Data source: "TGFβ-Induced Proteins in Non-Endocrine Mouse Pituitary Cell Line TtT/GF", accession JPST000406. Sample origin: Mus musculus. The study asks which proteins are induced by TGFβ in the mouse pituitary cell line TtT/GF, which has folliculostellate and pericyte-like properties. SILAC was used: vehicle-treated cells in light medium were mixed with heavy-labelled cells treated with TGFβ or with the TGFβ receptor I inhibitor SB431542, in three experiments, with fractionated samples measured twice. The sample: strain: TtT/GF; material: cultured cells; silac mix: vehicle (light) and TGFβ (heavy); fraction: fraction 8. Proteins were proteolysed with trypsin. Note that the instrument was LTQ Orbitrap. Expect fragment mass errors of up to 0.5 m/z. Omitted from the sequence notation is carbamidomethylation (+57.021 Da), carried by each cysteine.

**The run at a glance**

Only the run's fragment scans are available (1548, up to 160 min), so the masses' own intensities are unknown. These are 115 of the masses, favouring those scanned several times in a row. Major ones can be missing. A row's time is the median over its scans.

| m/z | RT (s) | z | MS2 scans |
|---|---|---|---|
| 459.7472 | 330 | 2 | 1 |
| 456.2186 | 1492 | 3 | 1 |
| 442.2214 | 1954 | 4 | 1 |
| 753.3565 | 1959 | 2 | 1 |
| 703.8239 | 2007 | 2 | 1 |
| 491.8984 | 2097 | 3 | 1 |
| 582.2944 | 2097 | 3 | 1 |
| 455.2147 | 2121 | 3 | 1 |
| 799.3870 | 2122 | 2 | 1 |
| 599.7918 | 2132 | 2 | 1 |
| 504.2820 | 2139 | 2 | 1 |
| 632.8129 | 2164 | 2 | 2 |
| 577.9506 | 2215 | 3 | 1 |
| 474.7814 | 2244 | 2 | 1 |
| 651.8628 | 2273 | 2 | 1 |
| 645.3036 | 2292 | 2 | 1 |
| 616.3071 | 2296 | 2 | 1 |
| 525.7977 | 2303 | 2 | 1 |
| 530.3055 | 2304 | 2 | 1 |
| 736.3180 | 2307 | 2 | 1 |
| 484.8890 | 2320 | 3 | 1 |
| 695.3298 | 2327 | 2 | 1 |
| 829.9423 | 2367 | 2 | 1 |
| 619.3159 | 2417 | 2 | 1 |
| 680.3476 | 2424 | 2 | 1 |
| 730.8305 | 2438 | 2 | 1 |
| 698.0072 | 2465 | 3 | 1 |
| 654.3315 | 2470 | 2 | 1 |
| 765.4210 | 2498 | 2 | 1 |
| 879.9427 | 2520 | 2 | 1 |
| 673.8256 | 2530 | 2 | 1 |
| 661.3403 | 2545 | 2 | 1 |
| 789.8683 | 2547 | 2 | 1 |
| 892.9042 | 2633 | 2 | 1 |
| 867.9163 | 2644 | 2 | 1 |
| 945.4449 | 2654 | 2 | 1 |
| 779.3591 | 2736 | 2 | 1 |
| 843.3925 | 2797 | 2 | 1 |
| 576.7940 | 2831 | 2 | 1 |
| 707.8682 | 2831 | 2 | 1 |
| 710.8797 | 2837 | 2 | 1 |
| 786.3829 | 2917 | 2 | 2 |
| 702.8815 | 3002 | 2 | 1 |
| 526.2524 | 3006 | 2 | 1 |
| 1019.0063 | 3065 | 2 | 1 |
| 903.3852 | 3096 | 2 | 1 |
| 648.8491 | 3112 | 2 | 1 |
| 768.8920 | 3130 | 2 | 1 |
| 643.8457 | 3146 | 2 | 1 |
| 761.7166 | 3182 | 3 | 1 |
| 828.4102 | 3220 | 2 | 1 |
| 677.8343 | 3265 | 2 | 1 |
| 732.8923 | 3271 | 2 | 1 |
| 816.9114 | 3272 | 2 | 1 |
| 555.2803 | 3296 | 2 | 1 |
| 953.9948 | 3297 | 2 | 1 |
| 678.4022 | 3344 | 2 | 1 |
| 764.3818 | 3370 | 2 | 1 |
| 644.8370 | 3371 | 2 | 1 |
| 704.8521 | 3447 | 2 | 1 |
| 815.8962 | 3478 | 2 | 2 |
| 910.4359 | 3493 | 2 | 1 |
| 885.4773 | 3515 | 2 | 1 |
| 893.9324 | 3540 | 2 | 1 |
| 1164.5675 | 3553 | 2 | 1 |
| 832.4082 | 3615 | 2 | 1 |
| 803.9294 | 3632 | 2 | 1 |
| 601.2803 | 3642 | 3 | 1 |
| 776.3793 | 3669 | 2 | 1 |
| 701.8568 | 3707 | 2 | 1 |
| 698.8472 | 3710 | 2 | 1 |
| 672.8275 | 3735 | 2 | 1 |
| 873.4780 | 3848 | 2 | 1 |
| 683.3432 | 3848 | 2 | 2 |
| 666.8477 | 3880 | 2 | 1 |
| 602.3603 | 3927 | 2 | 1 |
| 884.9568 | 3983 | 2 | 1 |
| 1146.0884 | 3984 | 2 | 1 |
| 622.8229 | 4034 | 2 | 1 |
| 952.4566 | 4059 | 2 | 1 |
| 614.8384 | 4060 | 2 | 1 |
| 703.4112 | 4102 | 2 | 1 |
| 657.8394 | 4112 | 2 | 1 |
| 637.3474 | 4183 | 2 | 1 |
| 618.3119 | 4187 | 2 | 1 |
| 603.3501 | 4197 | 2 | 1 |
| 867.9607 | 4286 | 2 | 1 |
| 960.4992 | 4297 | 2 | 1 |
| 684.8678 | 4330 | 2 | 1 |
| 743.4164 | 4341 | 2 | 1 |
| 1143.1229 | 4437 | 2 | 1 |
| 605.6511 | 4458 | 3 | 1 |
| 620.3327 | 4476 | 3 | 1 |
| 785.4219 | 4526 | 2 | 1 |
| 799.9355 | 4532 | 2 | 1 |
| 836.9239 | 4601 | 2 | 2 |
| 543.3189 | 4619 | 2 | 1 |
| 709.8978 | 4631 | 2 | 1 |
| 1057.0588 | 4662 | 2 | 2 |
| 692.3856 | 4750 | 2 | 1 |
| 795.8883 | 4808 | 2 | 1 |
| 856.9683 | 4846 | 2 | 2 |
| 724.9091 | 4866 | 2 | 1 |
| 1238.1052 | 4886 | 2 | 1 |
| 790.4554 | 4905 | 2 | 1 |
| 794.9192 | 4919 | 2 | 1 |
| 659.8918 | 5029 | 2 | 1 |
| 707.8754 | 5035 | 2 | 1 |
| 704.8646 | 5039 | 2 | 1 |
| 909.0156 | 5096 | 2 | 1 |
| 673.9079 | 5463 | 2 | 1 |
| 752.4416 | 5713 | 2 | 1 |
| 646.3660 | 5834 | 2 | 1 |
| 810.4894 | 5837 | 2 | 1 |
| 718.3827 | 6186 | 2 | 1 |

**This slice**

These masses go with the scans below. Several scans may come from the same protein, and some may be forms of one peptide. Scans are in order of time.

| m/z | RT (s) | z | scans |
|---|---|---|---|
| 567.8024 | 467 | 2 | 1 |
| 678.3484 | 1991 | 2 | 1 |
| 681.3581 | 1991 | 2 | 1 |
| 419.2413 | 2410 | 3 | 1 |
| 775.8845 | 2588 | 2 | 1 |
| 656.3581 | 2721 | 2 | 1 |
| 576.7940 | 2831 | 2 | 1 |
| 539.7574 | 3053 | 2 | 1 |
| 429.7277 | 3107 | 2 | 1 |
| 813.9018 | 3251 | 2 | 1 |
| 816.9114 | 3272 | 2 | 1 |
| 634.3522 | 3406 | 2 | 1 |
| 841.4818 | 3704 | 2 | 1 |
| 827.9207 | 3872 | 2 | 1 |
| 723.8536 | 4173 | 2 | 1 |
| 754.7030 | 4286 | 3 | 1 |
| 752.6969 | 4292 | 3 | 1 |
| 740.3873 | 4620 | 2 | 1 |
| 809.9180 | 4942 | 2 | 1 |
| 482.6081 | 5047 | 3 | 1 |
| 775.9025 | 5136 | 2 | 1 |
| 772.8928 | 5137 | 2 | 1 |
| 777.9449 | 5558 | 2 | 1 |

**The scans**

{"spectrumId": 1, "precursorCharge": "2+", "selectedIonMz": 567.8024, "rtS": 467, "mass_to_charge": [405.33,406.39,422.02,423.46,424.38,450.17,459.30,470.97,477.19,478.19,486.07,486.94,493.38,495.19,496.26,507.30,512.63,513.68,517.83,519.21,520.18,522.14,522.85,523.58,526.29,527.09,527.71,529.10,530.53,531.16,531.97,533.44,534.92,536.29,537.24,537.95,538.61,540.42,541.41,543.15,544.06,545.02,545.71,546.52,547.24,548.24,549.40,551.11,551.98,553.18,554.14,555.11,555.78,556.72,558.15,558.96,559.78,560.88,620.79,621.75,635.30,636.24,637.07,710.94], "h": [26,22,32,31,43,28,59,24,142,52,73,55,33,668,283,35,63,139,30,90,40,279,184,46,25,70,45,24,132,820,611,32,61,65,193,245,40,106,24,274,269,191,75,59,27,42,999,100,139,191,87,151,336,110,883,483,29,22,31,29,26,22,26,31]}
Assigned peaks: nothing assigned
Peptide: unknown

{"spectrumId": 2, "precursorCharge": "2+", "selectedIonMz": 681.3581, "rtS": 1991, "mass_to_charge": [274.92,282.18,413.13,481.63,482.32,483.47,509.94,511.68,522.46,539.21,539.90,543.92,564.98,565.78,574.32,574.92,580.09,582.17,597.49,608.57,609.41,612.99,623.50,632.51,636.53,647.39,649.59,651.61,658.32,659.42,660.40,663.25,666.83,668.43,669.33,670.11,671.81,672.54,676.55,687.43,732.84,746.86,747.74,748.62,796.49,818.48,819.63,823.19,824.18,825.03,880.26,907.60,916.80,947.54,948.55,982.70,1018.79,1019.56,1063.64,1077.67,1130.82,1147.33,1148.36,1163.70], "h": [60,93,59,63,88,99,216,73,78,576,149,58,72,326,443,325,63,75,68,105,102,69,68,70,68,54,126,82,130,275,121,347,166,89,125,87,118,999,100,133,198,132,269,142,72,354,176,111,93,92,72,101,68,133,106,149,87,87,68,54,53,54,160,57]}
Assigned peaks:
m/z 282.18: y2 +TR(+6)
m/z 482.32: y4 +TV
m/z 539.21: y5 +G
m/z 676.55: y6 +H
m/z 818.48: y8 +AA
m/z 947.54: y9 +E
m/z 1018.79: y10 +A
m/z 509.94: y10²⁺
m/z 574.32: y11²⁺ +E
m/z 880.26: b9
m/z 522.46: y5-NH3
m/z 659.42: y6-NH3
m/z 597.49: b6-H2O
m/z 668.43: b7-H2O
m/z 1163.70: b12-H2O
m/z 658.32: y6-H2O or a7
m/z 672.54: prec-H2O²⁺
m/z 660.40: y6-NH3+i
m/z 819.63: y8+i
Peptide: TIEAEAAHGTVTR(+6)
Estimated confidence: confident, 99%
From: Isocitrate dehydrogenase [NADP], mitochondrial (Idh2, P54071)

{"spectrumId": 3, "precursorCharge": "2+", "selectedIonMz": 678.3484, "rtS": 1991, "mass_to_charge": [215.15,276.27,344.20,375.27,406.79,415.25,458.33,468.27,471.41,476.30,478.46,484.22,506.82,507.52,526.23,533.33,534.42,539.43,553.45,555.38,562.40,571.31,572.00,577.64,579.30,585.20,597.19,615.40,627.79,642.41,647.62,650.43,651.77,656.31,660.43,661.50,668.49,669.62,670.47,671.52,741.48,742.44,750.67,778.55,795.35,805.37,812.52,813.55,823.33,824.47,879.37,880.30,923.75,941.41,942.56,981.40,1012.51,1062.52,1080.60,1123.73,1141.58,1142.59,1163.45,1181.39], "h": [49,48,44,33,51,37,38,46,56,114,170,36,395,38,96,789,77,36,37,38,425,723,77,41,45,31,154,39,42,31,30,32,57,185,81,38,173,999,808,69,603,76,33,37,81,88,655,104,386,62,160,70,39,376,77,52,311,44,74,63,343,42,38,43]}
Relative to scan 2, this peptide measures about 6.02 Da lighter. Moved by the same mass: scan 2's y2 to 276.27, y4 to 476.30, y5 to 533.33, y8 to 812.52, y9 to 941.41.
Assigned peaks:
m/z 276.27: y2 +TR
m/z 375.27: y3 +V
m/z 476.30: y4 +T
m/z 533.33: y5 +G
m/z 741.48: y7 +AH
m/z 812.52: y8 +A
m/z 406.79: y8²⁺
m/z 941.41: y9 +E
m/z 471.41: y9²⁺
m/z 1012.51: y10 +A
m/z 506.82: y10²⁺
m/z 1141.58: y11 +E
m/z 571.31: y11²⁺
m/z 215.15: b2 +TI
m/z 344.20: b3 +E
m/z 415.25: b4 +A
m/z 615.40: b6 +EA
m/z 823.33: b8 +AH
m/z 981.40: b10 +GT
m/z 1080.60: b11 +V
m/z 458.33: y4-H2O
m/z 526.23: b5-H2O
m/z 597.19: b6-H2O
m/z 668.49: b7-H2O
m/z 805.37: b8-H2O
m/z 1062.52: b11-H2O
m/z 1163.45: b12-H2O
m/z 795.35: y8-NH3 or a8
m/z 669.62: prec-H2O²⁺
m/z 534.42: y5+i
m/z 742.44: y7+i
m/z 813.55: y8+i
m/z 824.47: b8+i
m/z 942.56: y9+i
m/z 1142.59: y11+i
Peptide: TIEAEAAHGTVTR
Estimated confidence: confident, 99%
From: Isocitrate dehydrogenase [NADP], mitochondrial (Idh2, P54071)

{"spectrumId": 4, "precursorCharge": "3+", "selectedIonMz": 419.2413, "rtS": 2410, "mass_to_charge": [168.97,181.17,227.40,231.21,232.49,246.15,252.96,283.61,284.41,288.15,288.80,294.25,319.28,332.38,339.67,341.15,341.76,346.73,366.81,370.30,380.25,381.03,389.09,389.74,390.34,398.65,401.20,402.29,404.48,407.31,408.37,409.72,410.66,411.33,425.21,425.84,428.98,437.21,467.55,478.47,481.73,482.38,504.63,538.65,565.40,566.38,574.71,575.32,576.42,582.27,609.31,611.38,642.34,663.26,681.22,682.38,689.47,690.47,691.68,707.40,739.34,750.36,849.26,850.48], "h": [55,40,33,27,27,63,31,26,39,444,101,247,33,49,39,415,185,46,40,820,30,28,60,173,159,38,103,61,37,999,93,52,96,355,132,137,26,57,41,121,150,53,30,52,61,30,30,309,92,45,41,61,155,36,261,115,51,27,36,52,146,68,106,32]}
Assigned peaks:
m/z 181.17: y1 +R(+6)
m/z 294.25: y2 +I
m/z 407.31: y3 +L
m/z 478.47: y4 +A
m/z 575.32: y5 +P
m/z 288.15: y5²⁺
m/z 410.66: y7²⁺ +ED
m/z 437.21: b4
m/z 283.61: b5²⁺ +E
m/z 681.22: b6 +D
m/z 341.15: b6²⁺
m/z 389.74: b7²⁺ +P
m/z 849.26: b8 +A
m/z 425.21: b8²⁺
m/z 481.73: b9²⁺ +L
m/z 401.20: y7-H2O²⁺
m/z 408.37: y3+i
m/z 576.42: y5+i
m/z 682.38: b6+i
Peptide: VSHIEDPALIR(+6)
Estimated confidence: confident, 99%
From: NADH dehydrogenase [ubiquinone] 1 beta subcomplex subunit 4 (Ndufb4, Q9CQC7)

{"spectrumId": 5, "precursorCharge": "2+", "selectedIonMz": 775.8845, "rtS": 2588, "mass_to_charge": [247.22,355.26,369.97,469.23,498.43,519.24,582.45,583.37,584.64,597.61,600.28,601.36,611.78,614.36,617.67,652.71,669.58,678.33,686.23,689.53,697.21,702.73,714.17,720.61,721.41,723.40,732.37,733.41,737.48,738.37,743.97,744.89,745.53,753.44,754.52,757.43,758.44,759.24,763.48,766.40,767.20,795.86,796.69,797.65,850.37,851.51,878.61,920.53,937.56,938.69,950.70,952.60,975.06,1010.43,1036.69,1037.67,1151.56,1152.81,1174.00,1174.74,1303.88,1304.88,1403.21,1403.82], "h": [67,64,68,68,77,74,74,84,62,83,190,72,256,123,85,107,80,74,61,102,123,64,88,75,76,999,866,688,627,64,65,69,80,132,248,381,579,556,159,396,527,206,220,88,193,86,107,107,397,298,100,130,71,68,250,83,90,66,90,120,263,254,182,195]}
Assigned peaks:
m/z 600.28: y5
m/z 737.48: y6 +H
m/z 850.37: y7 +L
m/z 937.56: y8 +S
m/z 1036.69: y9 +V
m/z 1151.56: y10 +D
m/z 611.78: y11²⁺ +A
m/z 669.58: y12²⁺ +D
m/z 614.36: b7
m/z 582.45: y5-H2O
m/z 583.37: y5-NH3
m/z 920.53: y8-NH3
m/z 767.20: prec-H2O²⁺
m/z 601.36: y5+i
m/z 738.37: y6+i
m/z 851.51: y7+i
m/z 938.69: y8+i
m/z 1037.67: y9+i
Peptide: AAADADVSLHNFSAR(+6)
Estimated confidence: confident, 99%
From: Proteasome assembly chaperone 4 (Psmg4, P0C7N9)

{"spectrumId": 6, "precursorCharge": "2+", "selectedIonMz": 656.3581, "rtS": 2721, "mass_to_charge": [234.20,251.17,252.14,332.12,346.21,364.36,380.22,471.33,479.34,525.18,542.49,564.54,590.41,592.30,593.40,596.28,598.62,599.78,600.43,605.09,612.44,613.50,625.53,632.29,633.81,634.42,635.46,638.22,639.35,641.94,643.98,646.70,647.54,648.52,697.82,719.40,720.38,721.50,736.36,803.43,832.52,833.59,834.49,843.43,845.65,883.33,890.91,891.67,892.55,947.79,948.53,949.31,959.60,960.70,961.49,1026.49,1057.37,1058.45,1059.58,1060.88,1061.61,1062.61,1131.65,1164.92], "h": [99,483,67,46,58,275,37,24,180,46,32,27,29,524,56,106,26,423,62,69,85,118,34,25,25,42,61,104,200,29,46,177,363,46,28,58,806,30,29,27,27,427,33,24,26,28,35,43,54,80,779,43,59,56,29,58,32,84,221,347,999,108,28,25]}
Assigned peaks:
m/z 380.22: y3 +QAR(+6)
m/z 720.38: y6 +PNE
m/z 833.59: y7 +L
m/z 948.53: y8 +D
m/z 1061.61: y9 +I
m/z 599.78: y10²⁺ +H
m/z 251.17: b2 +IH
m/z 364.36: b3 +I
m/z 479.34: b4 +D
m/z 592.30: b5 +L
m/z 803.43: b7 +PN
m/z 1131.65: b10 +EQA
m/z 234.20: y2-H2O
m/z 346.21: b3-H2O
m/z 647.54: prec-H2O²⁺
m/z 593.40: b5+i
m/z 721.50: y6+i
m/z 834.49: y7+i
m/z 1062.61: y9+i
Peptide: IHIDLPNEQAR(+6)
Estimated confidence: confident, 99%
From: 26S proteasome regulatory subunit 10B (Psmc6, P62334)

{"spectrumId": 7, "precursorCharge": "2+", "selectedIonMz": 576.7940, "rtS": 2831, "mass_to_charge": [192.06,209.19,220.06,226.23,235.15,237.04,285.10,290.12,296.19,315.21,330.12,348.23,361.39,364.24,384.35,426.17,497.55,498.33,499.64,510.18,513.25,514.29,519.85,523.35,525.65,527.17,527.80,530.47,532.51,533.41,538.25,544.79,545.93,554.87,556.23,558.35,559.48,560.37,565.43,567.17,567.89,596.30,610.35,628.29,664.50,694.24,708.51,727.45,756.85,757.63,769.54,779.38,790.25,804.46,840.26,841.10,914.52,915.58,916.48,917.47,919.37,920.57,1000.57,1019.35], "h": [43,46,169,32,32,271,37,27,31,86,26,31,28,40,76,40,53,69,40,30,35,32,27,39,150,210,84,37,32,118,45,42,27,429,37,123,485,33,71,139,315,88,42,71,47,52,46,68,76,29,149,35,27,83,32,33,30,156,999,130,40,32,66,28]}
Assigned peaks:
m/z 525.65: y4
m/z 769.54: y6 +ED
m/z 916.48: y7 +F
m/z 527.17: y8²⁺ +H
m/z 237.04: b2 +VH
m/z 384.35: b3 +F
m/z 513.25: b4 +E
m/z 628.29: b5 +D
m/z 727.45: b6 +V
m/z 1000.57: b8 +LC
m/z 296.19: y2-NH3
m/z 610.35: b5-H2O
m/z 209.19: a2
m/z 567.89: prec-H2O²⁺
m/z 917.47: y7+i
Peptide: VHFEDVLCK(+6)
Estimated confidence: confident, 99%
From: Protein Niban 2 (Niban2, Q8R1F1)

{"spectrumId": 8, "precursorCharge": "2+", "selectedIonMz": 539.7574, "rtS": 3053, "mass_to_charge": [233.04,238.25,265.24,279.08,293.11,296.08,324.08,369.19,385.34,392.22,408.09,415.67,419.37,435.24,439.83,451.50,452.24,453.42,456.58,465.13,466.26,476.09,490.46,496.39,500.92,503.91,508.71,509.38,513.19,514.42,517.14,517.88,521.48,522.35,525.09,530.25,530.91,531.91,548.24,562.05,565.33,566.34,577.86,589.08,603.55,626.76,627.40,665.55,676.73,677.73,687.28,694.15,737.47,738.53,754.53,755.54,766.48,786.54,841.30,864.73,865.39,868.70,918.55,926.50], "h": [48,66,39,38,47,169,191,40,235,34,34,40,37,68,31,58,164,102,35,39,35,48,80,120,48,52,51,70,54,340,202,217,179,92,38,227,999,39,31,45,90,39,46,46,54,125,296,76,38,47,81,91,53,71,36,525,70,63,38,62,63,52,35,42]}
Assigned peaks:
m/z 238.25: y2 +GR(+6)
m/z 385.34: y3 +F
m/z 514.42: y4 +E
m/z 627.40: y5 +L
m/z 755.54: y6 +Q
m/z 918.55: y7 +Y
m/z 324.08: b2 +CY
m/z 452.24: b3 +Q
m/z 565.33: b4 +L
m/z 496.39: y4-H2O
m/z 737.47: y6-H2O
m/z 738.53: y6-NH3
m/z 435.24: b3-NH3
m/z 548.24: b4-NH3
m/z 296.08: a2
m/z 530.91: prec-H2O²⁺
m/z 566.34: b4+i
Peptide: CYQLEFGR(+6)
Estimated confidence: confident, 99%
From: Annexin A7 (Anxa7, Q07076)

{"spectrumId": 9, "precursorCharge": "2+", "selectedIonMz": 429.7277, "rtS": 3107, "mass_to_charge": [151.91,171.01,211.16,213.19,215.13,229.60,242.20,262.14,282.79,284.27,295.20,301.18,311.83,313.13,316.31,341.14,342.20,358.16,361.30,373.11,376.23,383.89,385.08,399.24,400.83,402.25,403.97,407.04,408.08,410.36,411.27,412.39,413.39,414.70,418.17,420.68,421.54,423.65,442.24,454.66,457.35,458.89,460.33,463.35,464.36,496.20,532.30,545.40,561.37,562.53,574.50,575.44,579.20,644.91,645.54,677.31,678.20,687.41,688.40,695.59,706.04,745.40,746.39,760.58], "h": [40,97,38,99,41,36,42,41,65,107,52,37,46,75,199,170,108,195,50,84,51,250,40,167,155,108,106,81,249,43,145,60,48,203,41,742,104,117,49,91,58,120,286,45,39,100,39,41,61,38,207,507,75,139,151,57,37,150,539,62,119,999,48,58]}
Assigned peaks:
m/z 313.13: y2 +CK(+6)
m/z 460.33: y3 +F
m/z 575.44: y4 +D
m/z 688.40: y5 +L
m/z 745.40: y6 +G
m/z 284.27: b3 +IGL
m/z 399.24: b4 +D
m/z 295.20: y2-H2O
m/z 442.24: y3-H2O
m/z 420.68: prec-H2O²⁺
m/z 746.39: y6+i
Peptide: IGLDFCK(+6)
Estimated confidence: confident, 99%
From: ATP-dependent RNA helicase DDX3X (Ddx3x, Q62167) (or a close relative)

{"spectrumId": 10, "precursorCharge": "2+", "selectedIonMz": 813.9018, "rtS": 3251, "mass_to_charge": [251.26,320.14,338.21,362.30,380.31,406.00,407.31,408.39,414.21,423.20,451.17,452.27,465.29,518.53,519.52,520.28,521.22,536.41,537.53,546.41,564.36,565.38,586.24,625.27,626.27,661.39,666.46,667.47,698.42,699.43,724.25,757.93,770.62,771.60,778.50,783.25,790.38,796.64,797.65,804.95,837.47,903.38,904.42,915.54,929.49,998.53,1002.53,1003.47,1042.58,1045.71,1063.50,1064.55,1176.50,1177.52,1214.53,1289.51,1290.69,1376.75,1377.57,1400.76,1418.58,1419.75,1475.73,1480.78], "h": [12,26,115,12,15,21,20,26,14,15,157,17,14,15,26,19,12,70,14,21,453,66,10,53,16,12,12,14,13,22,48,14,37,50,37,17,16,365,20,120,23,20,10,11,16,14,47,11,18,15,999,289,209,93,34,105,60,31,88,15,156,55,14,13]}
Assigned peaks:
m/z 625.27: y5
m/z 724.25: y6 +V
m/z 837.47: y7 +L
m/z 1063.50: y9 +PE
m/z 1176.50: y10 +L
m/z 1289.51: y11 +I
m/z 1418.58: y12 +E
m/z 778.50: y13²⁺ +H
m/z 338.21: b3 +AHE
m/z 451.17: b4 +I
m/z 564.36: b5 +L
m/z 903.38: b8 +PEL
m/z 1002.53: b9 +V
m/z 320.14: b3-H2O
m/z 546.41: b5-H2O
m/z 536.41: a5
m/z 804.95: prec-H2O²⁺
m/z 452.27: b4+i
m/z 565.38: b5+i
m/z 626.27: y5+i
m/z 904.42: b8+i
m/z 1003.47: b9+i
m/z 1064.55: y9+i
m/z 1177.52: y10+i
m/z 1290.69: y11+i
m/z 1419.75: y12+i
Peptide: AHEILPELVCCSAK
Estimated confidence: confident, 99%
From: T-complex protein 1 subunit theta (Cct8, P42932)

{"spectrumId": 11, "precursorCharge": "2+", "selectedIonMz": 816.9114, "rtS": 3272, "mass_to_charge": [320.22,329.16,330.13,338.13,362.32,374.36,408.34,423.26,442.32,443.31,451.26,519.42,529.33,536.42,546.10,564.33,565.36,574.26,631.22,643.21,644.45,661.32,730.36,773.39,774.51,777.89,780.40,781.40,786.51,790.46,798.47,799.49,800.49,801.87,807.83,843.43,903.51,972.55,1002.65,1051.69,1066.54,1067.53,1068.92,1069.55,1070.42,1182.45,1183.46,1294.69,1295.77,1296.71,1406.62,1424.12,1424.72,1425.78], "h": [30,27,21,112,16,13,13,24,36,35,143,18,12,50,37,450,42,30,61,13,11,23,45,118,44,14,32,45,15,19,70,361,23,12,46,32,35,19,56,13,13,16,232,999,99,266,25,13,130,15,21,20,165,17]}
Against scan 10, the neutral mass is about 6.02 Da heavier. The peaks in common include scan 10's b3, b4, b5, b8 and b9. Shifted by that mass: that scan's y5 to 631.22, y6 to 730.36, y7 to 843.43, y9 to 1069.55, y10 to 1182.45.
Assigned peaks:
m/z 631.22: y5
m/z 730.36: y6 +V
m/z 843.43: y7 +L
m/z 1069.55: y9 +PE
m/z 1182.45: y10 +L
m/z 1295.77: y11 +I
m/z 1424.72: y12 +E
m/z 781.40: y13²⁺ +H
m/z 338.13: b3 +AHE
m/z 451.26: b4 +I
m/z 564.33: b5 +L
m/z 661.32: b6 +P
m/z 790.46: b7 +E
m/z 903.51: b8 +L
m/z 1002.65: b9 +V
m/z 320.22: b3-H2O
m/z 423.26: a4
m/z 536.42: a5
m/z 807.83: prec-H2O²⁺
m/z 565.36: b5+i
m/z 1070.42: y9+i
m/z 1183.46: y10+i
m/z 1296.71: y11+i
m/z 1425.78: y12+i
Peptide: AHEILPELVCCSAK(+6)
Estimated confidence: confident, 99%
From: T-complex protein 1 subunit theta (Cct8, P42932)

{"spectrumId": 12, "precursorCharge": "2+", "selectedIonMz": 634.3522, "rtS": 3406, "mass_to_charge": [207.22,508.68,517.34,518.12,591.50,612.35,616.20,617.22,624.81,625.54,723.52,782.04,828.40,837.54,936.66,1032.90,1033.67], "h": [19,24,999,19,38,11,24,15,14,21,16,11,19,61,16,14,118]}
Assigned peaks:
m/z 837.54: y8
m/z 1033.67: y10 +PV
m/z 207.22: a2
m/z 517.34: y10²⁺ or a5
m/z 625.54: prec-H2O²⁺
Peptide: SFPVNSDVGVLK(+6)
Estimated confidence: probable, 90%
From: Coatomer subunit delta (Arcn1, Q5XJY5)

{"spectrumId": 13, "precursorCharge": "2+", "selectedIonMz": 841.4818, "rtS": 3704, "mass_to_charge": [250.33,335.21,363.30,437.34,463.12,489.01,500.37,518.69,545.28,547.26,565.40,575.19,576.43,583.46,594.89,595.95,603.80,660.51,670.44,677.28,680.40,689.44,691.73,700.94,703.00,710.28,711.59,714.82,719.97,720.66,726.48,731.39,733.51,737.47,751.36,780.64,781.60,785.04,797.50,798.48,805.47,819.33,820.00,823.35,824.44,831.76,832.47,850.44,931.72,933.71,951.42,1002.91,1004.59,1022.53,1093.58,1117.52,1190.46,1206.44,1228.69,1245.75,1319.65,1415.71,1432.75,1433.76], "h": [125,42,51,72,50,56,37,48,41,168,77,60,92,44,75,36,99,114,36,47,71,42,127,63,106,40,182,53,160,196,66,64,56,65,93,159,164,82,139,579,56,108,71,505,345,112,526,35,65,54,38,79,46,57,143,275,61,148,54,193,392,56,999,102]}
Assigned peaks:
m/z 250.33: y2 +PK(+6)
m/z 363.30: y3 +I
m/z 660.51: y6 +ALL
m/z 731.39: y7 +A
m/z 931.72: y9 +VT
m/z 1117.52: y11 +DA
m/z 1245.75: y12 +Q
m/z 691.73: y13²⁺ +H
m/z 720.66: y14²⁺ +G
m/z 785.04: y15²⁺ +E
m/z 437.34: b4
m/z 565.40: b5 +Q
m/z 680.40: b6 +D
m/z 751.36: b7 +A
m/z 850.44: b8 +V
m/z 951.42: b9 +T
m/z 1022.53: b10 +A
m/z 1093.58: b11 +A
m/z 1206.44: b12 +L
m/z 603.80: b12²⁺
m/z 1319.65: b13 +L
m/z 1432.75: b14 +I
m/z 1228.69: y12-NH3
m/z 711.59: y14-H2O²⁺
m/z 547.26: b5-H2O
m/z 1004.59: b10-H2O
m/z 1415.71: b14-NH3
m/z 1433.76: b14+i
Peptide: IEGHQDAVTAALLIPK(+6)
Estimated confidence: confident, 99%
From: WD repeat and FYVE domain-containing protein 1 (Wdfy1, E9Q4P1)

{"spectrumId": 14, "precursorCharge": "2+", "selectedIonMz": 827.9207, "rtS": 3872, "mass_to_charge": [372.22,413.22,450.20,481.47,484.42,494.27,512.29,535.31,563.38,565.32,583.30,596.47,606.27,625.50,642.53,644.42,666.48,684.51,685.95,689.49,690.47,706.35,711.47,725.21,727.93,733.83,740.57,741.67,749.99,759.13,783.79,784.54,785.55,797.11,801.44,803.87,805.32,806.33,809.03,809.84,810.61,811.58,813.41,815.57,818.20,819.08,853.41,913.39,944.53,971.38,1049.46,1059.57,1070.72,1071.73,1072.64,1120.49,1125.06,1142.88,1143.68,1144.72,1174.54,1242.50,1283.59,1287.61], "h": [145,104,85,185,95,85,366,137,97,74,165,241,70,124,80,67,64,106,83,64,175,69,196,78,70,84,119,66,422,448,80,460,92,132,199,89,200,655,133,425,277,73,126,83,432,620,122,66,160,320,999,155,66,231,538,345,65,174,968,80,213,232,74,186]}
Assigned peaks:
m/z 481.47: y4
m/z 596.47: y5 +D
m/z 711.47: y6 +D
m/z 971.38: y8 +FL
m/z 1072.64: y9 +T
m/z 1143.68: y10 +A
m/z 1242.50: y11 +V
m/z 690.47: y12²⁺ +H
m/z 784.54: y14²⁺ +TS
m/z 413.22: b4
m/z 512.29: b5 +V
m/z 583.30: b6 +A
m/z 684.51: b7 +T
m/z 944.53: b9 +FL
m/z 1059.57: b10 +D
m/z 1174.54: b11 +D
m/z 1287.61: b12 +L
m/z 644.42: b12²⁺
m/z 494.27: b5-H2O
m/z 565.32: b6-H2O
m/z 666.48: b7-H2O
m/z 813.41: b8-H2O
m/z 484.42: a5
m/z 819.08: prec-H2O²⁺
m/z 1144.72: y10+i
Peptide: STSHVATFLDDLSQK(+6)
Estimated confidence: confident, 99%
From: Neurolysin, mitochondrial (Nln, Q91YP2)

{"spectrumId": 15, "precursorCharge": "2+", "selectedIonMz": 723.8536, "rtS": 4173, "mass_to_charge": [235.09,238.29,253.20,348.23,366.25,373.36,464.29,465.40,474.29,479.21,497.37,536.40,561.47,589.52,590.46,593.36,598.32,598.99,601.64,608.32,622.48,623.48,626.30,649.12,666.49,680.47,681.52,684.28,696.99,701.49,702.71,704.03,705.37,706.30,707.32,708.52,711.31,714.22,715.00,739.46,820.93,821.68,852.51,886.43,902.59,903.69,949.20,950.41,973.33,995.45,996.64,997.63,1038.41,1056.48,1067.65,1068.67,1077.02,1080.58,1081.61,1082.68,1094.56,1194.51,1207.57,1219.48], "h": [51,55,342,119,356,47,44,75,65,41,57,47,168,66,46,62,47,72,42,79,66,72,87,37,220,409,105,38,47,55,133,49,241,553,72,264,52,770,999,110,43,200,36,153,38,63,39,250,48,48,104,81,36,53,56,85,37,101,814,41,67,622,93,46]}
Assigned peaks:
m/z 373.36: y3 +YGK(+6)
m/z 474.29: y4 +T
m/z 561.47: y5 +S
m/z 708.52: y6 +F
m/z 821.68: y7 +I
m/z 950.41: y8 +E
m/z 1081.61: y9 +M
m/z 1194.51: y10 +I
m/z 666.49: y11²⁺ +H
m/z 253.20: b2 +DH
m/z 366.25: b3 +I
m/z 497.37: b4 +M
m/z 626.30: b5 +E
m/z 739.46: b6 +I
m/z 886.43: b7 +F
m/z 973.33: b8 +S
m/z 235.09: b2-H2O
m/z 348.23: b3-H2O
m/z 479.21: b4-H2O
m/z 608.32: b5-H2O
m/z 1056.48: b9-H2O
m/z 1219.48: b10-H2O
m/z 598.32: a5
m/z 715.00: prec-H2O²⁺
m/z 1082.68: y9+i
Peptide: DHIMEIFSTYGK(+6)
Estimated confidence: confident, 99%
From: RNA-binding protein with serine-rich domain 1 (Rnps1, Q99M28)

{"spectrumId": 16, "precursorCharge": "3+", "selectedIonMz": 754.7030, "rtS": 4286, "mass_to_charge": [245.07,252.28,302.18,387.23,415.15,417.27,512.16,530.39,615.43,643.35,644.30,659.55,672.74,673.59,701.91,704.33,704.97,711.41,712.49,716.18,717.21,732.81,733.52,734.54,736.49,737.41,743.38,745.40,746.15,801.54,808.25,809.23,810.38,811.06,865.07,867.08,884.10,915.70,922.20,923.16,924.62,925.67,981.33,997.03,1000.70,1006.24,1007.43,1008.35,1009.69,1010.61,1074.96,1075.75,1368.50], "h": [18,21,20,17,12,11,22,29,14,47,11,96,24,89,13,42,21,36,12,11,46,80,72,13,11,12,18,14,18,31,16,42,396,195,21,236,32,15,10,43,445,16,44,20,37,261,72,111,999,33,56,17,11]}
Assigned peaks:
m/z 252.28: y2 +VK(+6)
m/z 810.38: y15²⁺
m/z 867.08: y16²⁺ +L
m/z 924.62: y17²⁺ +D
m/z 981.33: y18²⁺ +L
m/z 1009.69: y19²⁺ +G
m/z 673.59: y19³⁺
m/z 1074.96: y20²⁺ +M
m/z 717.21: y20³⁺
m/z 302.18: b3 +IMG
m/z 530.39: b5 +LD
m/z 643.35: b6 +L
m/z 1006.24: b19²⁺
m/z 801.54: y15-H2O²⁺
m/z 1000.70: y19-H2O²⁺
m/z 512.16: b5-H2O
m/z 997.03: b19-H2O²⁺
m/z 644.30: b6+i
Peptide: IMGLDLPDGGHLTHGYMSDVK(+6)
Estimated confidence: probable, 90%
From: Serine hydroxymethyltransferase, mitochondrial (Shmt2, Q9CZN7)

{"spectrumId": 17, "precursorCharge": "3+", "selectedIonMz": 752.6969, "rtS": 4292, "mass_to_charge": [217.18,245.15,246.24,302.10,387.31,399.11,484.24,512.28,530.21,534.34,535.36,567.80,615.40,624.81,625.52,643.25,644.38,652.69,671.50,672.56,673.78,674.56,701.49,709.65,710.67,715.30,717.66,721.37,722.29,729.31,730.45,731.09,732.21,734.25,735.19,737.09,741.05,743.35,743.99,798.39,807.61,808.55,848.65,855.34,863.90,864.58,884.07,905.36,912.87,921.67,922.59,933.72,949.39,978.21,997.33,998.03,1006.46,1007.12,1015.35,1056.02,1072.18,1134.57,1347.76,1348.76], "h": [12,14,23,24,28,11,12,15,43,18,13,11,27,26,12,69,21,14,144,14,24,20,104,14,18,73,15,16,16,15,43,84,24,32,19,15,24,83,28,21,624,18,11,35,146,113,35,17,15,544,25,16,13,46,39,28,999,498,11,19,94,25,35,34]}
Against scan 16, the neutral mass is about 6.02 Da lighter. Shared peaks include that scan's b3, b5 and b6. Shifted by that mass, divided by the ion's charge: that scan's y2 to 246.24, y15²⁺ to 807.61, y16²⁺ to 863.90, y17²⁺ to 921.67, y18²⁺ to 978.21.
Assigned peaks:
m/z 246.24: y2 +VK
m/z 701.49: y13²⁺
m/z 807.61: y15²⁺ +PD
m/z 863.90: y16²⁺ +L
m/z 921.67: y17²⁺ +D
m/z 978.21: y18²⁺ +L
m/z 1006.46: y19²⁺ +G
m/z 671.50: y19³⁺
m/z 1072.18: y20²⁺ +M
m/z 302.10: b3 +IMG
m/z 530.21: b5 +LD
m/z 643.25: b6 +L
m/z 855.34: b8 +PD
m/z 798.39: y15-H2O²⁺
Peptide: IMGLDLPDGGHLTHGYMSDVK
Estimated confidence: confident, 99%
From: Serine hydroxymethyltransferase, mitochondrial (Shmt2, Q9CZN7)

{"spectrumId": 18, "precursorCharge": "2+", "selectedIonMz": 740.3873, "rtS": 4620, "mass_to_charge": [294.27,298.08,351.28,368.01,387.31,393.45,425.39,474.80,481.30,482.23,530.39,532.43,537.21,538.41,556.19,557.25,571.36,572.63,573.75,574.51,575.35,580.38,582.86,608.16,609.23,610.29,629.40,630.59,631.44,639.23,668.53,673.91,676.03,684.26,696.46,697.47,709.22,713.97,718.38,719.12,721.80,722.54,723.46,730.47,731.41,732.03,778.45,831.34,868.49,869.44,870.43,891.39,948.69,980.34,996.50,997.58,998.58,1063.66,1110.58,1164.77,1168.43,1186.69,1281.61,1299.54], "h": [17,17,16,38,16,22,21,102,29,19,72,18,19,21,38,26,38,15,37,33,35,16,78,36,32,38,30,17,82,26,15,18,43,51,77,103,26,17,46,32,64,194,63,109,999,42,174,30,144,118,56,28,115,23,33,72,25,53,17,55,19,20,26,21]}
Assigned peaks:
m/z 294.27: y2 +LR(+6)
m/z 393.45: y3 +V
m/z 530.39: y4 +H
m/z 631.44: y5 +T
m/z 778.45: y6 +F
m/z 948.69: y8 +GL
m/z 474.80: y8²⁺
m/z 1063.66: y9 +D
m/z 1164.77: y10 +T
m/z 582.86: y10²⁺
m/z 676.03: y11²⁺ +W
m/z 1186.69: b10
m/z 1299.54: b11 +L
m/z 571.36: b5-H2O
m/z 684.26: b6-H2O
m/z 831.34: b7-H2O
m/z 1281.61: b11-H2O
m/z 731.41: prec-H2O²⁺
Peptide: EWTDGLFTHVLR(+6)
Estimated confidence: confident, 99%
From: Cytoplasmic dynein 1 heavy chain 1 (Dync1h1, Q9JHU4)

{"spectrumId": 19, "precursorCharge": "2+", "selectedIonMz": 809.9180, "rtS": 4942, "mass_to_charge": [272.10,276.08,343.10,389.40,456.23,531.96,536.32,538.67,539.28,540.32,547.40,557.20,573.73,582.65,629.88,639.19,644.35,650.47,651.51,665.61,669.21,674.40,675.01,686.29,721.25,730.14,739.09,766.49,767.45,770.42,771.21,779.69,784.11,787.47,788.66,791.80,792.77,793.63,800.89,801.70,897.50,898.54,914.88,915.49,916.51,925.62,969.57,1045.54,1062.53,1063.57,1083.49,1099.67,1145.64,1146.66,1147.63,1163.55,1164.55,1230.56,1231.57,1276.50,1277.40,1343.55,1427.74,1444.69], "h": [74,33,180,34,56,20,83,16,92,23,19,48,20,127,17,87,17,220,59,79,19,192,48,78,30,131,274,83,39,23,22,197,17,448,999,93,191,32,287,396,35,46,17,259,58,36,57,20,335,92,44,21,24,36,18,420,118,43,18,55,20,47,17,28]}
Assigned peaks: nothing assigned
Peptide: no confident match

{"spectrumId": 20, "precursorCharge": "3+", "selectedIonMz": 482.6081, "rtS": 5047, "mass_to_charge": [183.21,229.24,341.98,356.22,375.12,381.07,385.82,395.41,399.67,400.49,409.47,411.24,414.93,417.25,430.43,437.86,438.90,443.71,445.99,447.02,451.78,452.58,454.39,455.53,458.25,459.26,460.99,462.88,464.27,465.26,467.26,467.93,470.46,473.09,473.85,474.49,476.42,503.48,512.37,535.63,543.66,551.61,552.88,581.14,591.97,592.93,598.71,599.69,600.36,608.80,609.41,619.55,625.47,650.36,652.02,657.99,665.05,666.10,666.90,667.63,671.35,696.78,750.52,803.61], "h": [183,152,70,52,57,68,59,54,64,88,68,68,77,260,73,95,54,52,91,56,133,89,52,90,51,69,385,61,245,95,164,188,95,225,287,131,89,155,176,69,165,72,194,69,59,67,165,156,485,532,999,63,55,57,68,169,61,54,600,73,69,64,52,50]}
Assigned peaks:
m/z 512.37: y4
m/z 625.47: y5 +L
m/z 503.48: y9²⁺
m/z 552.88: y10²⁺ +V
m/z 609.41: y11²⁺ +L
m/z 666.90: y12²⁺ +D
m/z 229.24: b2 +LD
m/z 411.24: b8²⁺
m/z 467.93: b9²⁺ +L
m/z 600.36: y11-H2O²⁺
m/z 657.99: y12-H2O²⁺
Peptide: LDLVHTAALMLDK(+6)
Estimated confidence: confident, 99%
From: U5 small nuclear ribonucleoprotein 200 kDa helicase (Snrnp200, Q6P4T2)

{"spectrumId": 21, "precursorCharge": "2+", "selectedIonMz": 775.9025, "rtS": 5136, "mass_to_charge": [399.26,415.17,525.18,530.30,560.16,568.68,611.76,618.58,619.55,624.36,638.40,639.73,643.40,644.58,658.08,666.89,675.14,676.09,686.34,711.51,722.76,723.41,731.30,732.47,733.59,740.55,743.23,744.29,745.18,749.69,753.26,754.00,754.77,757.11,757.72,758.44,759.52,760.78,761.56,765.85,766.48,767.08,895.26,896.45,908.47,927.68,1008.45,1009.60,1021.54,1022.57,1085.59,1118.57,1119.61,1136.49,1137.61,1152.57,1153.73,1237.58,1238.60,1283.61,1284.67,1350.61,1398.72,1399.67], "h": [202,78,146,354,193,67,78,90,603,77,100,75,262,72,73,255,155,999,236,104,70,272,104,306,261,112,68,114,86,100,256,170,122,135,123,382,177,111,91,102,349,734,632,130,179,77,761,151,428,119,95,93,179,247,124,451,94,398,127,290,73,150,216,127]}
Assigned peaks:
m/z 399.26: y3 +MDK(+6)
m/z 530.30: y4 +M
m/z 643.40: y5 +I
m/z 895.26: y7 +DH
m/z 1008.45: y8 +I
m/z 1136.49: y9 +Q
m/z 568.68: y9²⁺
m/z 1237.58: y10 +T
m/z 619.55: y10²⁺
m/z 1350.61: y11 +L
m/z 676.09: y11²⁺
m/z 732.47: y12²⁺ +I
m/z 415.17: b4
m/z 908.47: b8
m/z 1021.54: b9 +I
m/z 1152.57: b10 +M
m/z 1283.61: b11 +M
m/z 1398.72: b12 +D
m/z 525.18: b5-H2O
m/z 638.40: b6-H2O
m/z 767.08: prec-H2O²⁺
m/z 644.58: y5+i
m/z 896.45: y7+i
m/z 1009.60: y8+i
m/z 1022.57: b9+i
m/z 1137.61: y9+i
m/z 1153.73: b10+i
m/z 1238.60: y10+i
m/z 1284.67: b11+i
m/z 1399.67: b12+i
Peptide: SILTQIDHIMMDK(+6)
Estimated confidence: confident, 99%
From: Protein AATF (Aatf, Q9JKX4)

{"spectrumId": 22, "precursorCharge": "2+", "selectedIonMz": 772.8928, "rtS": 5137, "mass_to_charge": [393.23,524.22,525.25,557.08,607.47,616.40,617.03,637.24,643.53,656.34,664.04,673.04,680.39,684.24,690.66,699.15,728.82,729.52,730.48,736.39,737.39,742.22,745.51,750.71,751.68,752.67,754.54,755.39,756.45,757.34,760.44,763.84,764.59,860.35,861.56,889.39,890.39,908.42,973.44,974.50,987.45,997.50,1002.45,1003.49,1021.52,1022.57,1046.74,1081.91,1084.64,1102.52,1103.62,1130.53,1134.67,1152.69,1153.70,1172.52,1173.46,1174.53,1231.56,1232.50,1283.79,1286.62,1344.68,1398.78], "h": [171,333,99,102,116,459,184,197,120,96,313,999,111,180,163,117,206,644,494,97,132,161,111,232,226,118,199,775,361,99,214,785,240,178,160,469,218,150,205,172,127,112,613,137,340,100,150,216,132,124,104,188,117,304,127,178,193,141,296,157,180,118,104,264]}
Relative to scan 21, the neutral mass is about 6.02 Da lighter. Recurring here: that scan's b8, b9, b10 and b12. Shifted by that mass: that scan's y3 to 393.23, y4 to 524.22, y5 to 637.24, y7 to 889.39, y8 to 1002.45.
Assigned peaks:
m/z 393.23: y3 +MDK
m/z 524.22: y4 +M
m/z 637.24: y5 +I
m/z 889.39: y7 +DH
m/z 1002.45: y8 +I
m/z 1130.53: y9 +Q
m/z 1231.56: y10 +T
m/z 616.40: y10²⁺
m/z 1344.68: y11 +L
m/z 673.04: y11²⁺
m/z 729.52: y12²⁺ +I
m/z 656.34: b6
m/z 908.42: b8 +DH
m/z 1021.52: b9 +I
m/z 1152.69: b10 +M
m/z 1398.78: b12 +MD
m/z 1134.67: b10-H2O
m/z 763.84: prec-H2O²⁺
m/z 890.39: y7+i
m/z 1003.49: y8+i
m/z 1022.57: b9+i
m/z 1153.70: b10+i
m/z 1232.50: y10+i
Peptide: SILTQIDHIMMDK
Estimated confidence: confident, 99%
From: Protein AATF (Aatf, Q9JKX4)

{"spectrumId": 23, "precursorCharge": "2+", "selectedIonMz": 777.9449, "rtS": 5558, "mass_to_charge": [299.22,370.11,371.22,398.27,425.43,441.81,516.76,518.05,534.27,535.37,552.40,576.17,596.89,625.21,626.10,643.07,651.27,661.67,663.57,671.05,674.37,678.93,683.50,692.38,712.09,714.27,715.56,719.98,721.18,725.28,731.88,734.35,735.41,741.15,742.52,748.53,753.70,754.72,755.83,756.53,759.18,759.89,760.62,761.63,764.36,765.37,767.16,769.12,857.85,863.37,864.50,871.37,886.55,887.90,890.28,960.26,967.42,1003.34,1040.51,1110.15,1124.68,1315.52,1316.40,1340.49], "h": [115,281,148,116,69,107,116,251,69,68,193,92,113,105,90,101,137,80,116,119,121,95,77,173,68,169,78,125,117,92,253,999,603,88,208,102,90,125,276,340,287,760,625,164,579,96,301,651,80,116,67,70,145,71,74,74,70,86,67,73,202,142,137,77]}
Assigned peaks:
m/z 552.40: y5
m/z 651.27: y6 +V
m/z 764.36: y7 +I
m/z 863.37: y8 +V
m/z 1124.68: y10 +FN
m/z 671.05: y12²⁺ +TD
m/z 692.38: b6
m/z 1003.34: b9 +VIV
m/z 1315.52: b12 +QAL
m/z 534.27: y5-H2O
m/z 674.37: b6-H2O
m/z 886.55: b8-H2O
m/z 769.12: prec-H2O²⁺
m/z 765.37: y7+i
m/z 864.50: y8+i
m/z 1316.40: b12+i
Peptide: LTTDFNVIVQALSK(+6)
Estimated confidence: confident, 99%
From: Lupus La protein homolog (Ssb, P32067)

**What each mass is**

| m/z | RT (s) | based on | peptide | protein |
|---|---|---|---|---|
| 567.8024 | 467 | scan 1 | not assigned | - |
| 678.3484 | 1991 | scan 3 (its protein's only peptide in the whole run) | TIEAEAAHGTVTR | Idh2 (rests on one peptide) |
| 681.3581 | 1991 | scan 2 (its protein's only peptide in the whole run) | TIEAEAAHGTVTR(+6) | Idh2 (rests on one peptide) |
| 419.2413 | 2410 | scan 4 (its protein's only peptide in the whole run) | VSHIEDPALIR(+6) | Ndufb4 (rests on one peptide) |
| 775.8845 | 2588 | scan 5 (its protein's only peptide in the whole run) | AAADADVSLHNFSAR(+6) | Psmg4 (rests on one peptide) |
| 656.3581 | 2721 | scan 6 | IHIDLPNEQAR(+6) | Psmc6 |
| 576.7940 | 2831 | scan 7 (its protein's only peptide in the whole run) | VHFEDVLCK(+6) | Niban2 (rests on one peptide) |
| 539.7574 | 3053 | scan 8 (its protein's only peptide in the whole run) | CYQLEFGR(+6) | Anxa7 (rests on one peptide) |
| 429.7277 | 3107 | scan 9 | IGLDFCK(+6) | Ddx3x (or a close relative) |
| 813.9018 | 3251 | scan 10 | AHEILPELVCCSAK | Cct8 |
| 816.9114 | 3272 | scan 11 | AHEILPELVCCSAK(+6) | Cct8 |
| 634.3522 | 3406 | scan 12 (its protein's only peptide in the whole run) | SFPVNSDVGVLK(+6) | Arcn1 (rests on one peptide) |
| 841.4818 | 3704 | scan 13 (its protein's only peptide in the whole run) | IEGHQDAVTAALLIPK(+6) | Wdfy1 (rests on one peptide) |
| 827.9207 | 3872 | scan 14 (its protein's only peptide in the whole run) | STSHVATFLDDLSQK(+6) | Nln (rests on one peptide) |
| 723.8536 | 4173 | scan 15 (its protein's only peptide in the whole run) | DHIMEIFSTYGK(+6) | Rnps1 (rests on one peptide) |
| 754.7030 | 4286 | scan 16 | IMGLDLPDGGHLTHGYMSDVK(+6) | Shmt2 |
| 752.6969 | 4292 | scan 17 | IMGLDLPDGGHLTHGYMSDVK | Shmt2 |
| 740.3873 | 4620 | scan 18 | EWTDGLFTHVLR(+6) | Dync1h1 |
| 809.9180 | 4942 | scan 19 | not assigned | - |
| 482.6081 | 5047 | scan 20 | LDLVHTAALMLDK(+6) | Snrnp200 |
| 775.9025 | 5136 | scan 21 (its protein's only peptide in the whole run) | SILTQIDHIMMDK(+6) | Aatf (rests on one peptide) |
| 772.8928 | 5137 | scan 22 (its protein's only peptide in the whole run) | SILTQIDHIMMDK | Aatf (rests on one peptide) |
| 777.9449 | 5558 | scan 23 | LTTDFNVIVQALSK(+6) | Ssb |